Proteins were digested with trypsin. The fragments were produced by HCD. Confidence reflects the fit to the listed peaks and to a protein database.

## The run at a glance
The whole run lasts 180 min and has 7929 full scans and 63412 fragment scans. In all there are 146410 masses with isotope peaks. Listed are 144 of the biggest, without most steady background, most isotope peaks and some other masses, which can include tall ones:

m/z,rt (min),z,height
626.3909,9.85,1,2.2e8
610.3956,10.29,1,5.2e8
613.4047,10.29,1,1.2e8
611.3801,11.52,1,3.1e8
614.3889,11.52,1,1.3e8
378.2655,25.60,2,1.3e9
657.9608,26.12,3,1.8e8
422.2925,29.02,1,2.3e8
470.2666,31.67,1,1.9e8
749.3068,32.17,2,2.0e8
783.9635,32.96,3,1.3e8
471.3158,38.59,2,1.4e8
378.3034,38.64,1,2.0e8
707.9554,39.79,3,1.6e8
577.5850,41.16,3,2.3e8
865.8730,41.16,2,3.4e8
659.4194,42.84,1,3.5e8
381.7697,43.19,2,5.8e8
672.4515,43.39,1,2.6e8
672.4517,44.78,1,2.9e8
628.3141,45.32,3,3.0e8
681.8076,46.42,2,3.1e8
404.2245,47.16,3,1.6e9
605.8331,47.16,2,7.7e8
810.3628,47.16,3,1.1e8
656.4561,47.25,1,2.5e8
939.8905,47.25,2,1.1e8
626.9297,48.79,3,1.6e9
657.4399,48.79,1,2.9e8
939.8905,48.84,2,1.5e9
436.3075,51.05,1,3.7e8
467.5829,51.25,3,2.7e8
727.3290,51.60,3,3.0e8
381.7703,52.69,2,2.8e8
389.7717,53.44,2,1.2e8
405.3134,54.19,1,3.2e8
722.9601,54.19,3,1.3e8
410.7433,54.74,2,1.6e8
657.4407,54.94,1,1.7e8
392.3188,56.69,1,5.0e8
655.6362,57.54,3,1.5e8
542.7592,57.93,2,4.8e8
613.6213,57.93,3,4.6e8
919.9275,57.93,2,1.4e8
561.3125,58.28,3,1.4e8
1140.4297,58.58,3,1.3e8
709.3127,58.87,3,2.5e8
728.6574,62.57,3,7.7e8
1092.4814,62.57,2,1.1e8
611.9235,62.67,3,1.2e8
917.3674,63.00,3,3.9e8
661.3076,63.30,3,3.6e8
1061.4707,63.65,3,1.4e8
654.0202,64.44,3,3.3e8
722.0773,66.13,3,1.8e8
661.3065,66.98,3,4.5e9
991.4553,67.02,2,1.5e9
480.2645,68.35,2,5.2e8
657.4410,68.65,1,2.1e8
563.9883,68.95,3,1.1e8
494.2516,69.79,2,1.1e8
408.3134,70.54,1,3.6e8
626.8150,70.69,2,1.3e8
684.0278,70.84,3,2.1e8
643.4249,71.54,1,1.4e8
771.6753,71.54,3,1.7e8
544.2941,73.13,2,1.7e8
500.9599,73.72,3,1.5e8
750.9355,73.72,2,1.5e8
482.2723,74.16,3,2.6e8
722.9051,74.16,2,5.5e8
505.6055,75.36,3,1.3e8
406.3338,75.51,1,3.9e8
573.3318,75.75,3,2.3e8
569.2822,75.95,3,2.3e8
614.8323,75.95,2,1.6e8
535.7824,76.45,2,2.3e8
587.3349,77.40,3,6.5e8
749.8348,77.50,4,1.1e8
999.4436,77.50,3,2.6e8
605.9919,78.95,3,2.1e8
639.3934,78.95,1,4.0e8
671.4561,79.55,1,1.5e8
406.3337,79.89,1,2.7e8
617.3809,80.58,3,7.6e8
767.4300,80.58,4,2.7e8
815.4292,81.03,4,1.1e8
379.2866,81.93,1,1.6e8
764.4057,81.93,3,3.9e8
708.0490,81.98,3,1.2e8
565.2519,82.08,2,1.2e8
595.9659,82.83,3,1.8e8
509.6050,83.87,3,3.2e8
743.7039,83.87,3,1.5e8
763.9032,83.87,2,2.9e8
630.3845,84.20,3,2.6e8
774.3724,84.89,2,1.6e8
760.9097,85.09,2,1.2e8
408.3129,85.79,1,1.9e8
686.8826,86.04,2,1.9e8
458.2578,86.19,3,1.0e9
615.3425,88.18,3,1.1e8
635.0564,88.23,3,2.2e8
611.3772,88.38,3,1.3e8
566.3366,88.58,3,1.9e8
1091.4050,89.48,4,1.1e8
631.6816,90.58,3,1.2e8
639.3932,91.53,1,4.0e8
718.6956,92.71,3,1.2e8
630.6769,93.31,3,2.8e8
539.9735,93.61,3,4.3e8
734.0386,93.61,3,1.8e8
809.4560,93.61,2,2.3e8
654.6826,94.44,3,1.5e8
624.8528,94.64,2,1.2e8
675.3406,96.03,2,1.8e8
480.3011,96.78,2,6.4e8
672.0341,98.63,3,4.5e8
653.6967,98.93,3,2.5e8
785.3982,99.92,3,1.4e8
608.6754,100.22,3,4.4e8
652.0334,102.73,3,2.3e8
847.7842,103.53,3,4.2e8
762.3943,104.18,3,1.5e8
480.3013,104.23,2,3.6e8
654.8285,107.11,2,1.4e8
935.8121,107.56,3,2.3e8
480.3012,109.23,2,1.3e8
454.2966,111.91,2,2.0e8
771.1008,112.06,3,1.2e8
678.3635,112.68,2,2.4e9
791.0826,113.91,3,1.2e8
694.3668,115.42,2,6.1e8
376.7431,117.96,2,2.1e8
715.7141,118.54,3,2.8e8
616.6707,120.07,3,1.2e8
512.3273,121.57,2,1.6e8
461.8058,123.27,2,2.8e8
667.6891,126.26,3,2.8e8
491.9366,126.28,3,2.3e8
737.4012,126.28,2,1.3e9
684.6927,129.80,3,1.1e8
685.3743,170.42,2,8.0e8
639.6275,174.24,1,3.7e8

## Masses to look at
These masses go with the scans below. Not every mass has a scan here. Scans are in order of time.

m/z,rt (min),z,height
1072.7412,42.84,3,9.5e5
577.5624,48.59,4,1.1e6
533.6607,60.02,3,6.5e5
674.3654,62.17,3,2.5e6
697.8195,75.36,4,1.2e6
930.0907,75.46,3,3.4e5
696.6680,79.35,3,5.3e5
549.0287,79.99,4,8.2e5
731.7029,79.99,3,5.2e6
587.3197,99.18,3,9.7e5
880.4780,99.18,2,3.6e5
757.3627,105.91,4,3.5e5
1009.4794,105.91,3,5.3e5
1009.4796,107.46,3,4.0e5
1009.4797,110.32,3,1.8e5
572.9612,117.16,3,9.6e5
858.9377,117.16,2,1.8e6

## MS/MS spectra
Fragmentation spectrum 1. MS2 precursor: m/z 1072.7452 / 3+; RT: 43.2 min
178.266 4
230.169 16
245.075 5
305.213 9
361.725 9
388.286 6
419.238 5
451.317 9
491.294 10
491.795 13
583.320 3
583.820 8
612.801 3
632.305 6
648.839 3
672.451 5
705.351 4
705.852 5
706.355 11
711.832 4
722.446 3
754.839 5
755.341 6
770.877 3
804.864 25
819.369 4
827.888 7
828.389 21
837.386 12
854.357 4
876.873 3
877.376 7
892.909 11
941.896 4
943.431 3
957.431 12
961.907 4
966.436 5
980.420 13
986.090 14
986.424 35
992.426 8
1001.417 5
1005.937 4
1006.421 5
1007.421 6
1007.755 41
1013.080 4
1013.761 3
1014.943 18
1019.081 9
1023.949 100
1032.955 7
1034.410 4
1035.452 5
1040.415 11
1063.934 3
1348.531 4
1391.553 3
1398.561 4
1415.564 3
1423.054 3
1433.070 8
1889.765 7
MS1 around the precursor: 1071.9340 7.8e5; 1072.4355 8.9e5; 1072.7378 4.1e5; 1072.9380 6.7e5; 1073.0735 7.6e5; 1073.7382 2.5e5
Hits:
* (tmtpro)-NSESDM(ox)DS(ph)EDGEES(ph)EEEDRDK(tmtpro), fair
Labelled peaks: 451.317 (y1 +K(tmtpro)), 722.446 (y3 +RD), 361.725 (y3^2), 419.238 (y4^2 +D), 612.801 (y7^2 +EEE), 837.386 (b5), 711.832 (y9-98^2), 804.864 (y11-98^2), 819.369 (b5-18), 1035.452 (b7-64), 305.213 (cleaved tag)

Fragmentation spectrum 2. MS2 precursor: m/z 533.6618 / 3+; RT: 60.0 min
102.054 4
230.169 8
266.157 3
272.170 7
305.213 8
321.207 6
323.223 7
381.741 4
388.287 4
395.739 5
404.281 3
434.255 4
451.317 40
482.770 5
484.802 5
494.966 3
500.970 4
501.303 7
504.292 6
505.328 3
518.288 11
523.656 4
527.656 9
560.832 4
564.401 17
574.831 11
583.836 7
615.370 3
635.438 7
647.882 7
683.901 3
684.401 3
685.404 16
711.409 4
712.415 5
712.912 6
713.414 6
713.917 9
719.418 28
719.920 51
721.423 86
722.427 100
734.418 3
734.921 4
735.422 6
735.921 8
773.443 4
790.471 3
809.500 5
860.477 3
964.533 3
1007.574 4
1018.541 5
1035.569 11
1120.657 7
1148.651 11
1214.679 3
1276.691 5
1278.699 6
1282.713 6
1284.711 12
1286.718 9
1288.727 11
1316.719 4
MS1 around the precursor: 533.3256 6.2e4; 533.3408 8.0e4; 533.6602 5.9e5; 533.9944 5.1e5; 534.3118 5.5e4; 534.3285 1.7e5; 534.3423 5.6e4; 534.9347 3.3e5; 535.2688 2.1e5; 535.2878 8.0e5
Hits:
* (tmtpro)-RLSESSALK(tmtpro), good
Labelled peaks: 451.317 (y1 +K(tmtpro)), 564.401 (y2 +L), 635.438 (y3 +A), 809.500 (y5 +SS), 790.471 (b4), 395.739 (b4^2), 964.533 (b6 +SS), 482.770 (b6^2), 1035.569 (b7 +A), 518.288 (b7^2), 1148.651 (b8 +L), 574.831 (b8^2), 1120.657 (y8-18), 560.832 (y8-18^2), 773.443 (b4-17), 860.477 (b5-17), 1018.541 (b7-17), 1007.574 (a7), 527.656 (parent-18^3), 102.054 (imm. E), 305.213 (cleaved tag)

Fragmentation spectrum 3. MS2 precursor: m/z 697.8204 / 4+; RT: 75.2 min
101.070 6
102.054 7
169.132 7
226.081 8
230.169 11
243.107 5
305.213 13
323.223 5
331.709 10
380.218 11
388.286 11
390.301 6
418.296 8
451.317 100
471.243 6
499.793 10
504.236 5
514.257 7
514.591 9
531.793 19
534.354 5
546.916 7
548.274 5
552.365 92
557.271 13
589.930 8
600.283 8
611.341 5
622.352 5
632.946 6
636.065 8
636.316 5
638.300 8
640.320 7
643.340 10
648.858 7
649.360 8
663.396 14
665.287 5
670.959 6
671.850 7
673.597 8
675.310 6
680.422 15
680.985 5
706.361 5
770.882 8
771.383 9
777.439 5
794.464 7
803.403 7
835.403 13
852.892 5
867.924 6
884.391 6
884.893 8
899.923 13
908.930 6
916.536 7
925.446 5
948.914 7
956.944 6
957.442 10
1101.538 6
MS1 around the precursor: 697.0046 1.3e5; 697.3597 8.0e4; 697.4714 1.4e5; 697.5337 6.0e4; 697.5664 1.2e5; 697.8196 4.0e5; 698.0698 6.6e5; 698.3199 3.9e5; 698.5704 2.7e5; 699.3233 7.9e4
Hits:
* (tmtpro)-IM(ox)GFHRPGS(ph)GS(ph)EEENQTK(tmtpro), good
Labelled peaks: 451.317 (y1 +K(tmtpro)), 552.365 (y2 +T), 680.422 (y3 +Q), 794.464 (y4 +N), 418.296 (b1 +(tmtpro)-I), 622.352 (b3 +M(ox)G), 531.793 (b6^2 +FHR), 534.354 (y2-18), 663.396 (y3-17), 331.709 (y3-18^2), 777.439 (y4-17), 643.340 (b9-98^2), 671.850 (b10-98^2), 884.391 (b13-98^2), 948.914 (b14-98^2), 390.301 (a1), 243.107 (int. NQ), 101.070 (imm. Q), 102.054 (imm. E), 305.213 (cleaved tag), 884.893 (b13-98^2+i)

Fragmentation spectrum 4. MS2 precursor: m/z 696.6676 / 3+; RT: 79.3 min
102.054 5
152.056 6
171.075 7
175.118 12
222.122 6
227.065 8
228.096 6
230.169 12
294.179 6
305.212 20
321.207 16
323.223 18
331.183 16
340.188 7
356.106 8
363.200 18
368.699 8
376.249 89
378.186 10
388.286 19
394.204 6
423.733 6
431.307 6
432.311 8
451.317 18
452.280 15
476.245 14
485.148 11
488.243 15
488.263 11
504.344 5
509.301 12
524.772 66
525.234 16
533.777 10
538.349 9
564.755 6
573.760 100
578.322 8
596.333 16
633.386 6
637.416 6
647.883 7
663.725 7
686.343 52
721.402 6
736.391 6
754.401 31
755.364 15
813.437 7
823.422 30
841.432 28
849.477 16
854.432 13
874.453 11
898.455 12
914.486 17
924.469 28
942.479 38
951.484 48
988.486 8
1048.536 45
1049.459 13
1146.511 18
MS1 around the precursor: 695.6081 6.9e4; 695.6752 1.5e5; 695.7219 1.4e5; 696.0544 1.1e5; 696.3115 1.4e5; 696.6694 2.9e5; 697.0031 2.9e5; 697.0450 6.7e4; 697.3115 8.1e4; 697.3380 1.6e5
Hits:
* (tmtpro)-FGSTGSTPPVS(ph)PTPSER, firm
Labelled peaks: 175.118 (y1 +R), 488.243 (y4 +PSE), 686.343 (y6 +PT), 1049.459 (y9 +PVS(ph)), 525.234 (y9^2), 1146.511 (y10 +P), 573.760 (y10^2), 452.280 (b1 +(tmtpro)-F), 509.301 (b2 +G), 596.333 (b3 +S), 754.401 (b5 +TG), 841.432 (b6 +S), 942.479 (b7 +T), 755.364 (y7-98), 378.186 (y7-98^2), 854.432 (y8-98), 951.484 (y9-98), 476.245 (y9-98^2), 1048.536 (y10-98), 524.772 (y10-98^2), 564.755 (y10-18^2), 578.322 (b3-18), 736.391 (b5-18), 823.422 (b6-18), 924.469 (b7-18), 813.437 (a6), 914.486 (a7), 294.179 (int. PPV), 102.054 (imm. E), 305.212 (cleaved tag)

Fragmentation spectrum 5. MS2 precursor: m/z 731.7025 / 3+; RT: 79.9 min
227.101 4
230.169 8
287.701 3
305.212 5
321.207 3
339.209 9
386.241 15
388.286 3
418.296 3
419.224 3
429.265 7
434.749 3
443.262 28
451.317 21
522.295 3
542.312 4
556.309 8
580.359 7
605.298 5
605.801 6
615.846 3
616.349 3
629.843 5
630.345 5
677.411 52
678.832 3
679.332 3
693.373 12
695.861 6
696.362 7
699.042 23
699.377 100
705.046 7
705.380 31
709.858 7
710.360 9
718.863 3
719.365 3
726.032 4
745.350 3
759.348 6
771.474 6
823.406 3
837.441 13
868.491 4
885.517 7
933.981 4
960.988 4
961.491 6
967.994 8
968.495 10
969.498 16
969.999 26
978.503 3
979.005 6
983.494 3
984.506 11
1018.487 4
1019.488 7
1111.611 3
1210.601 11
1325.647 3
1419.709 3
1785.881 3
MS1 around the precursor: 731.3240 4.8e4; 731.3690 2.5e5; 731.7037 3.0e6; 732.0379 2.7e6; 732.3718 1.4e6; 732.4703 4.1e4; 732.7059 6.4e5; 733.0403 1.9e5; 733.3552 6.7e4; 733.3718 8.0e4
Hits:
* (tmtpro)-LRQS(ph)NPEFC(cam)PEK(tmtpro), firm
Labelled peaks: 451.317 (y1 +K(tmtpro)), 580.359 (y2 +E), 677.411 (y3 +P), 339.209 (y3^2), 837.441 (y4 +C(cam)), 419.224 (y4^2), 984.506 (y5 +F), 1210.601 (y7 +PE), 605.801 (y7^2), 418.296 (b1 +(tmtpro)-L), 287.701 (b2^2 +R), 983.494 (b5 +QS(ph)N), 605.298 (b7^2 +PE), 678.832 (b8^2 +F), 771.474 (b4-98), 386.241 (b4-98^2), 885.517 (b5-98), 443.262 (b5-98^2), 1111.611 (b7-98), 556.309 (b7-98^2), 629.843 (b8-98^2), 709.858 (b9-98^2), 699.042 (parent-98^3), 726.032 (parent-17^3), 227.101 (int. PE), 305.212 (cleaved tag), 630.345 (b8-98^2+i), 679.332 (b8^2+i), 710.360 (b9-98^2+i)

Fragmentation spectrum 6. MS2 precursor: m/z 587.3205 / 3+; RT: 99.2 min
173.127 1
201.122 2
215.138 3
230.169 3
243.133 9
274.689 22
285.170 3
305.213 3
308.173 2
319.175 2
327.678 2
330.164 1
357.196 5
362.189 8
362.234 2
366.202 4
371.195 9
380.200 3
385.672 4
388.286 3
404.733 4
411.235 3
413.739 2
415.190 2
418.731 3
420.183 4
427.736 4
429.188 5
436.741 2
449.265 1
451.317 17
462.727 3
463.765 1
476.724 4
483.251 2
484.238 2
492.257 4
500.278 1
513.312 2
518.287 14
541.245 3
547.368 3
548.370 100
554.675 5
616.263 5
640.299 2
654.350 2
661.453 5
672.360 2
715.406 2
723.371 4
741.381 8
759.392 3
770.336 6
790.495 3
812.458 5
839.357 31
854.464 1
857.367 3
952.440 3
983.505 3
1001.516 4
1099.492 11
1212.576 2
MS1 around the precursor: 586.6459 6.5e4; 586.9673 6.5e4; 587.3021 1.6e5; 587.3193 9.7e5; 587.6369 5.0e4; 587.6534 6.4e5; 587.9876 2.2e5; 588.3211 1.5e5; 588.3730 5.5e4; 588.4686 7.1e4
Hits:
* (tmtpro)-GSS(ph)PGSLEIPK(tmtpro), firm
Labelled peaks: 451.317 (y1 +K(tmtpro)), 548.370 (y2 +P), 274.689 (y2^2), 661.453 (y3 +I), 790.495 (y4 +E), 362.234 (b1 +(tmtpro)-G), 449.265 (b2 +S), 616.263 (b3 +S(ph)), 770.336 (b5 +PG), 857.367 (b6 +S), 1099.492 (b8 +LE), 1212.576 (b9 +I), 518.287 (b3-98), 672.360 (b5-98), 759.392 (b6-98), 839.357 (b6-18), 952.440 (b7-18), 1001.516 (b8-98), 173.127 (int. SL-28), 201.122 (int. SL), 215.138 (int. LE-28), 243.133 (int. LE), 330.164 (int. SLE), 484.238 (int. PGSLE), 305.213 (cleaved tag)

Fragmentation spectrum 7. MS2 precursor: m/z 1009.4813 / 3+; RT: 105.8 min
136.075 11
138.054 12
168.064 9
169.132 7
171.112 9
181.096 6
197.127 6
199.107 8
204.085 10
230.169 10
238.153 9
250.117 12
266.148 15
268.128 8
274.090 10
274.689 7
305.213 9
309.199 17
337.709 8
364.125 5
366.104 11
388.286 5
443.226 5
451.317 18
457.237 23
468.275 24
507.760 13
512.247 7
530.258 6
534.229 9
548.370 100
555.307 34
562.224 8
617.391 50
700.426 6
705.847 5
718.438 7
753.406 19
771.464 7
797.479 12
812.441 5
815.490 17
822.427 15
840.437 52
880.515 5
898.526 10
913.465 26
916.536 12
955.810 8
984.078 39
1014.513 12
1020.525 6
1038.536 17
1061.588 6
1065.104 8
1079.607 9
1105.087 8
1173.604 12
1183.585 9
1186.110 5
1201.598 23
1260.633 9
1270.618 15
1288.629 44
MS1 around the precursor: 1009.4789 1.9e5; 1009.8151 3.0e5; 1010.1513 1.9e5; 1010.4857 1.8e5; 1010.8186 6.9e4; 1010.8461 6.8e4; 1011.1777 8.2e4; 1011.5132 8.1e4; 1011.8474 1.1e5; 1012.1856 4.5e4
Hits:
* (tmtpro)-YSPTSPTYSPTS(ph)PVYTPTS(ph)PK(tmtpro), good
* (tmtpro)-YSPTSPTYSPT(ph)SPVYTPTS(ph)PK(tmtpro), speculative
Labelled peaks (first sequence): 451.317 (y1 +K(tmtpro)), 548.370 (y2 +P), 274.689 (y2^2), 913.465 (y5 +PTS(ph)), 457.237 (y5^2), 1014.513 (y6 +T), 507.760 (y6^2), 468.275 (b1 +(tmtpro)-Y), 555.307 (b2 +S), 753.406 (b4 +PT), 840.437 (b5 +S), 1038.536 (b7 +PT), 1201.598 (b8 +Y), 1288.629 (b9 +S), 617.391 (y3-98), 309.199 (y3-98^2), 718.438 (y4-98), 815.490 (y5-98), 916.536 (y6-98), 1079.607 (y7-98), 822.427 (b5-18), 1020.525 (b7-18), 1183.585 (b8-18), 1270.618 (b9-18), 812.441 (a5), 1173.604 (a8), 1260.633 (a9), 169.132 (int. PV-28), 171.112 (int. PT-28), 181.096 (int. PT-18), 197.127 (int. PV), 199.107 (int. PT), 364.125 (int. S(ph)PV), 366.104 (int. PTS(ph)), 562.224 (int. PTS(ph)PV), 136.075 (imm. Y), 305.213 (cleaved tag)

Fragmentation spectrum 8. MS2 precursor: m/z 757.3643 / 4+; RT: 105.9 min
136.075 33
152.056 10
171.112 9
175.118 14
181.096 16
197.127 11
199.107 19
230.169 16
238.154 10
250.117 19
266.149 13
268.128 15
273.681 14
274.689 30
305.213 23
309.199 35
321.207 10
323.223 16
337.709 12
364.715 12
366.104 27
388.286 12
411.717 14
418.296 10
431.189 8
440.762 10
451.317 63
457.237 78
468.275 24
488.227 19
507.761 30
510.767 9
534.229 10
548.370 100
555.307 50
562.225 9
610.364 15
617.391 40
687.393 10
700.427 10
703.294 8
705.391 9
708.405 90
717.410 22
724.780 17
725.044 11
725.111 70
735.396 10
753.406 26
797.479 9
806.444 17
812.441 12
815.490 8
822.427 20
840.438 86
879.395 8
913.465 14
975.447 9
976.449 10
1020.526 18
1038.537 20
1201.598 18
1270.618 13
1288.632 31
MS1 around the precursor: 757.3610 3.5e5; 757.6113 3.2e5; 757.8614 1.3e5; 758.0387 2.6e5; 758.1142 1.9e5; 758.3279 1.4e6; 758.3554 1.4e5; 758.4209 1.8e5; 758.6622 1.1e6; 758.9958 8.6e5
The same neutral mass as scan 7, in a different charge state and at about the same time. Shared peaks include that scan's b8, b9, y1, y2, y2^2, y5, y5^2 and y6^2.
Hits:
* (tmtpro)-YSPTSPTYSPTS(ph)PVYTPTS(ph)PK(tmtpro), tentative
* (tmtpro)-YSPTSPTYSPTSPVY(ph)TPTS(ph)PK(tmtpro), speculative
* (tmtpro)-YSPTSPTYSPTSPVYT(ph)PTS(ph)PK(tmtpro), speculative
* (tmtpro)-YSPTSPTYSPT(ph)SPVYTPTS(ph)PK(tmtpro), speculative
Labelled peaks (first sequence): 451.317 (y1 +K(tmtpro)), 548.370 (y2 +P), 274.689 (y2^2), 913.465 (y5 +PTS(ph)), 457.237 (y5^2), 507.761 (y6^2 +T), 468.275 (b1 +(tmtpro)-Y), 555.307 (b2 +S), 753.406 (b4 +PT), 840.438 (b5 +S), 1038.537 (b7 +PT), 1201.598 (b8 +Y), 1288.632 (b9 +S), 617.391 (y3-98), 309.199 (y3-98^2), 815.490 (y5-98), 735.396 (b4-18), 822.427 (b5-18), 1020.526 (b7-18), 1270.618 (b9-18), 812.441 (a5), 171.112 (int. PT-28), 181.096 (int. PT-18), 197.127 (int. PV), 199.107 (int. PT), 366.104 (int. PTS(ph)), 562.225 (int. PTS(ph)PV), 136.075 (imm. Y), 305.213 (cleaved tag)

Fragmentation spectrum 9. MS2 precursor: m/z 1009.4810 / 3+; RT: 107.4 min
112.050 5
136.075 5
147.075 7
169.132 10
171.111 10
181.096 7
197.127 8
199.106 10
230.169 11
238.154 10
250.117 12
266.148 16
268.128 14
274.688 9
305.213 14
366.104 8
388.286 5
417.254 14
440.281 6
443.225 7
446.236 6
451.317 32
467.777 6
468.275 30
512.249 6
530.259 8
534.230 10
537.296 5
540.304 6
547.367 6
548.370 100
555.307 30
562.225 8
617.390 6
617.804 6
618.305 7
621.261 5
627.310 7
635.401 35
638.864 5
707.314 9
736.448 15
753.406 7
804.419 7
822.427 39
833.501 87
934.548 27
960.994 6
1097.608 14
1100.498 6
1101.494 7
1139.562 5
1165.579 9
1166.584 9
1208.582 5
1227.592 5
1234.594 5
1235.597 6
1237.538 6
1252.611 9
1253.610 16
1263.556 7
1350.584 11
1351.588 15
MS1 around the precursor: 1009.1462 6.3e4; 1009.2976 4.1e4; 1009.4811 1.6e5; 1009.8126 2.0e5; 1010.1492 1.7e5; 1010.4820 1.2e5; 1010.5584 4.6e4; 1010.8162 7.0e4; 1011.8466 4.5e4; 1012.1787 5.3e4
Hits:
* (tmtpro)-YSPTS(ph)PTYS(ph)PTSPVYTPTSPK(tmtpro), tentative
* (tmtpro)-YSPTS(ph)PT(ph)YSPTSPVYTPTSPK(tmtpro), speculative
* (tmtpro)-YSPTS(ph)PTYSPTS(ph)PVYTPTSPK(tmtpro), speculative
* (tmtpro)-YSPTS(ph)PTY(ph)SPTSPVYTPTSPK(tmtpro), speculative
Labelled peaks (first sequence): 451.317 (y1 +K(tmtpro)), 548.370 (y2 +P), 274.688 (y2^2), 635.401 (y3 +S), 736.448 (y4 +T), 833.501 (y5 +P), 417.254 (y5^2), 934.548 (y6 +T), 467.777 (y6^2), 1097.608 (y7 +Y), 468.275 (b1 +(tmtpro)-Y), 555.307 (b2 +S), 753.406 (b4 +PT), 617.390 (y3-18), 540.304 (y7-18^2), 537.296 (b2-18), 822.427 (b5-98), 1100.498 (b7-18), 1263.556 (b8-18), 1350.584 (b9-98), 440.281 (a1), 169.132 (int. PV-28), 171.111 (int. PT-28), 181.096 (int. PT-18), 197.127 (int. PV), 199.106 (int. PT), 366.104 (int. PTS(ph)), 136.075 (imm. Y), 305.213 (cleaved tag), 1101.494 (b7-18+i), 1351.588 (b9-98+i)

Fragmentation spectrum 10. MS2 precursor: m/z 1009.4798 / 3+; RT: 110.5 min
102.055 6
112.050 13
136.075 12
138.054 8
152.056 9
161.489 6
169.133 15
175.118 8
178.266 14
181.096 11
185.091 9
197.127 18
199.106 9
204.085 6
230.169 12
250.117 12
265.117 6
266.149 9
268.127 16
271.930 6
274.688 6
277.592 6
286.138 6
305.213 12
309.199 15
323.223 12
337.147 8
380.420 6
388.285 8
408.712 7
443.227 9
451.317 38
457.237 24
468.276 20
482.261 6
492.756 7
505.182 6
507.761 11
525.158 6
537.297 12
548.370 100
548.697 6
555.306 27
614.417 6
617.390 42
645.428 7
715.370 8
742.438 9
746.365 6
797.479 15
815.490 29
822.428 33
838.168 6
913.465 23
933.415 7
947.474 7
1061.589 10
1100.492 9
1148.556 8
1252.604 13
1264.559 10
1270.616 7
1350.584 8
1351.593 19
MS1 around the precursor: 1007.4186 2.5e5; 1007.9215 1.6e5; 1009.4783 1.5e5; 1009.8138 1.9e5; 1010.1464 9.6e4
Same precursor as scan 7, but 5 min later. A modification may sit on another residue here, which would move the fragments between the two sites. Recurring here: that scan's b1, b2, y1, y2, y2^2, y5, y5^2 and y6^2.
Hits:
* (tmtpro)-YSPTS(ph)PTYSPTSPVYTPTS(ph)PK(tmtpro), fair
* (tmtpro)-YSPT(ph)SPTYSPTSPVYTPTS(ph)PK(tmtpro), speculative
Labelled peaks (first sequence): 451.317 (y1 +K(tmtpro)), 548.370 (y2 +P), 274.688 (y2^2), 715.370 (y3 +S(ph)), 408.712 (y4^2 +T), 913.465 (y5 +P), 457.237 (y5^2), 507.761 (y6^2 +T), 468.276 (b1 +(tmtpro)-Y), 555.306 (b2 +S), 617.390 (y3-98), 309.199 (y3-98^2), 815.490 (y5-98), 537.297 (b2-18), 822.428 (b5-98), 1100.492 (b7-18), 1270.616 (b9-98), 1350.584 (b9-18), 169.133 (int. PV-28), 181.096 (int. PT-18), 185.091 (int. SP), 197.127 (int. PV), 199.106 (int. PT), 265.117 (int. TY), 268.127 (int. SPT-18), 286.138 (int. SPT), 482.261 (int. PTSPV), 136.075 (imm. Y), 305.213 (cleaved tag)

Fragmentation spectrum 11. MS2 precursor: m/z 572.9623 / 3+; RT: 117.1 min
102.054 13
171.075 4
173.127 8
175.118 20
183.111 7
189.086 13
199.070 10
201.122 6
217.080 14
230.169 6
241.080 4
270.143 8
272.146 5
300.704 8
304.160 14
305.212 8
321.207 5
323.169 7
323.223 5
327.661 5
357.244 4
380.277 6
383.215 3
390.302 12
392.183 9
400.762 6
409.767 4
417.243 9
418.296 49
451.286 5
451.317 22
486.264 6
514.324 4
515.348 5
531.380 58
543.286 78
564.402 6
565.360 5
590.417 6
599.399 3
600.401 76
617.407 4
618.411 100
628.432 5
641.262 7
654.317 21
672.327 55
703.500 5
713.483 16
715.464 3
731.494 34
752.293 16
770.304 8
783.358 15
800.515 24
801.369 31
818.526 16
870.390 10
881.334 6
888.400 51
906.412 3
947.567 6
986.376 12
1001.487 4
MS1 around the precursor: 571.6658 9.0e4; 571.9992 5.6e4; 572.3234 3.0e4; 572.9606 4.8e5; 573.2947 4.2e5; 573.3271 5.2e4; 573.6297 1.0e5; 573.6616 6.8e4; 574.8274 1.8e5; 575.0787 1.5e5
Hits:
* (tmtpro)-ILSLSEEGS(ph)LER, firm
Labelled peaks: 175.118 (y1 +R), 304.160 (y2 +E), 417.243 (y3 +L), 641.262 (y5 +GS(ph)), 770.304 (y6 +E), 986.376 (y8 +SE), 418.296 (b1 +(tmtpro)-I), 531.380 (b2 +L), 618.411 (b3 +S), 731.494 (b4 +L), 818.526 (b5 +S), 947.567 (b6 +E), 486.264 (y4-98), 543.286 (y5-98), 272.146 (y5-98^2), 672.327 (y6-98), 752.293 (y6-18), 801.369 (y7-98), 881.334 (y7-18), 888.400 (y8-98), 1001.487 (y9-98), 600.401 (b3-18), 713.483 (b4-18), 800.515 (b5-18), 390.302 (a1), 590.417 (a3), 703.500 (a4), 173.127 (int. LS-28), 183.111 (int. LS-18), 189.086 (int. SE-28), 199.070 (int. SE-18), 201.122 (int. LS), 217.080 (int. SE), 102.054 (imm. E), 305.212 (cleaved tag)

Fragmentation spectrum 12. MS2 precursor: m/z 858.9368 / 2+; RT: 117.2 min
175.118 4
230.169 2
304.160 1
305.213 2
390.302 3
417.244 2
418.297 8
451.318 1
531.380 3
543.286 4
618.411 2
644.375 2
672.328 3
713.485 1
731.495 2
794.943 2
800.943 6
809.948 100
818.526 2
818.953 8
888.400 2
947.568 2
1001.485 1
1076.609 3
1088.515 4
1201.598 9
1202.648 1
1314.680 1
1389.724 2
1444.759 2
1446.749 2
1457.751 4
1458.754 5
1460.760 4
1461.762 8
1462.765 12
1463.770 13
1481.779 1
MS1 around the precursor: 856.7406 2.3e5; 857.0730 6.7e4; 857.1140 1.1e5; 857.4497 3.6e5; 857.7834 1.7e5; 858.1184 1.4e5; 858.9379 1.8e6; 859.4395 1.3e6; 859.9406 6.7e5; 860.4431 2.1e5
Same neutral mass as scan 11, in a different charge state and at about the same time. The peaks in common include that scan's b2, b3, b4, b5, b6, y1, y2 and y3.
Hits:
* (tmtpro)-ILSLSEEGS(ph)LER, firm
Labelled peaks: 175.118 (y1 +R), 304.160 (y2 +E), 417.244 (y3 +L), 418.297 (b1 +(tmtpro)-I), 531.380 (b2 +L), 618.411 (b3 +S), 731.495 (b4 +L), 818.526 (b5 +S), 947.568 (b6 +E), 1076.609 (b7 +E), 543.286 (y5-98), 672.328 (y6-98), 888.400 (y8-98), 1001.485 (y9-98), 1088.515 (y10-98), 1201.598 (y11-98), 713.485 (b4-18), 1202.648 (b9-98), 390.302 (a1), 809.948 (parent-98^2), 305.213 (cleaved tag)

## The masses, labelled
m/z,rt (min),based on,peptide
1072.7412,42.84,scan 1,(tmtpro)-NSESDM(ox)DS(ph)EDGEES(ph)EEEDRDK(tmtpro) (uncertain)
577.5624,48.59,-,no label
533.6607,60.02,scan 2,(tmtpro)-RLSESSALK(tmtpro)
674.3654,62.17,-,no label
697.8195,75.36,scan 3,(tmtpro)-IM(ox)GFHRPGS(ph)GS(ph)EEENQTK(tmtpro)
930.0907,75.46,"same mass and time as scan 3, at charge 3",(tmtpro)-IM(ox)GFHRPGS(ph)GS(ph)EEENQTK(tmtpro)
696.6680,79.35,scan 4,(tmtpro)-FGSTGSTPPVS(ph)PTPSER
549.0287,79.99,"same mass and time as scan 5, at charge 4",(tmtpro)-LRQS(ph)NPEFC(cam)PEK(tmtpro)
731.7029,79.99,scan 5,(tmtpro)-LRQS(ph)NPEFC(cam)PEK(tmtpro)
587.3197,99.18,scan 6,(tmtpro)-GSS(ph)PGSLEIPK(tmtpro)
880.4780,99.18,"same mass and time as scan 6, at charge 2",(tmtpro)-GSS(ph)PGSLEIPK(tmtpro)
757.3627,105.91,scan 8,(tmtpro)-YSPTSPTYSPTS(ph)PVYTPTS(ph)PK(tmtpro) (site uncertain)
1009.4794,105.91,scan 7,(tmtpro)-YSPTSPTYSPTS(ph)PVYTPTS(ph)PK(tmtpro) (site uncertain)
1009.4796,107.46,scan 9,(tmtpro)-YSPTS(ph)PTYS(ph)PTSPVYTPTSPK(tmtpro) (site uncertain)
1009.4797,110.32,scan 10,(tmtpro)-YSPTS(ph)PTYSPTSPVYTPTS(ph)PK(tmtpro) (site uncertain)
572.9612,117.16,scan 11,(tmtpro)-ILSLSEEGS(ph)LER
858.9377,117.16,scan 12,(tmtpro)-ILSLSEEGS(ph)LER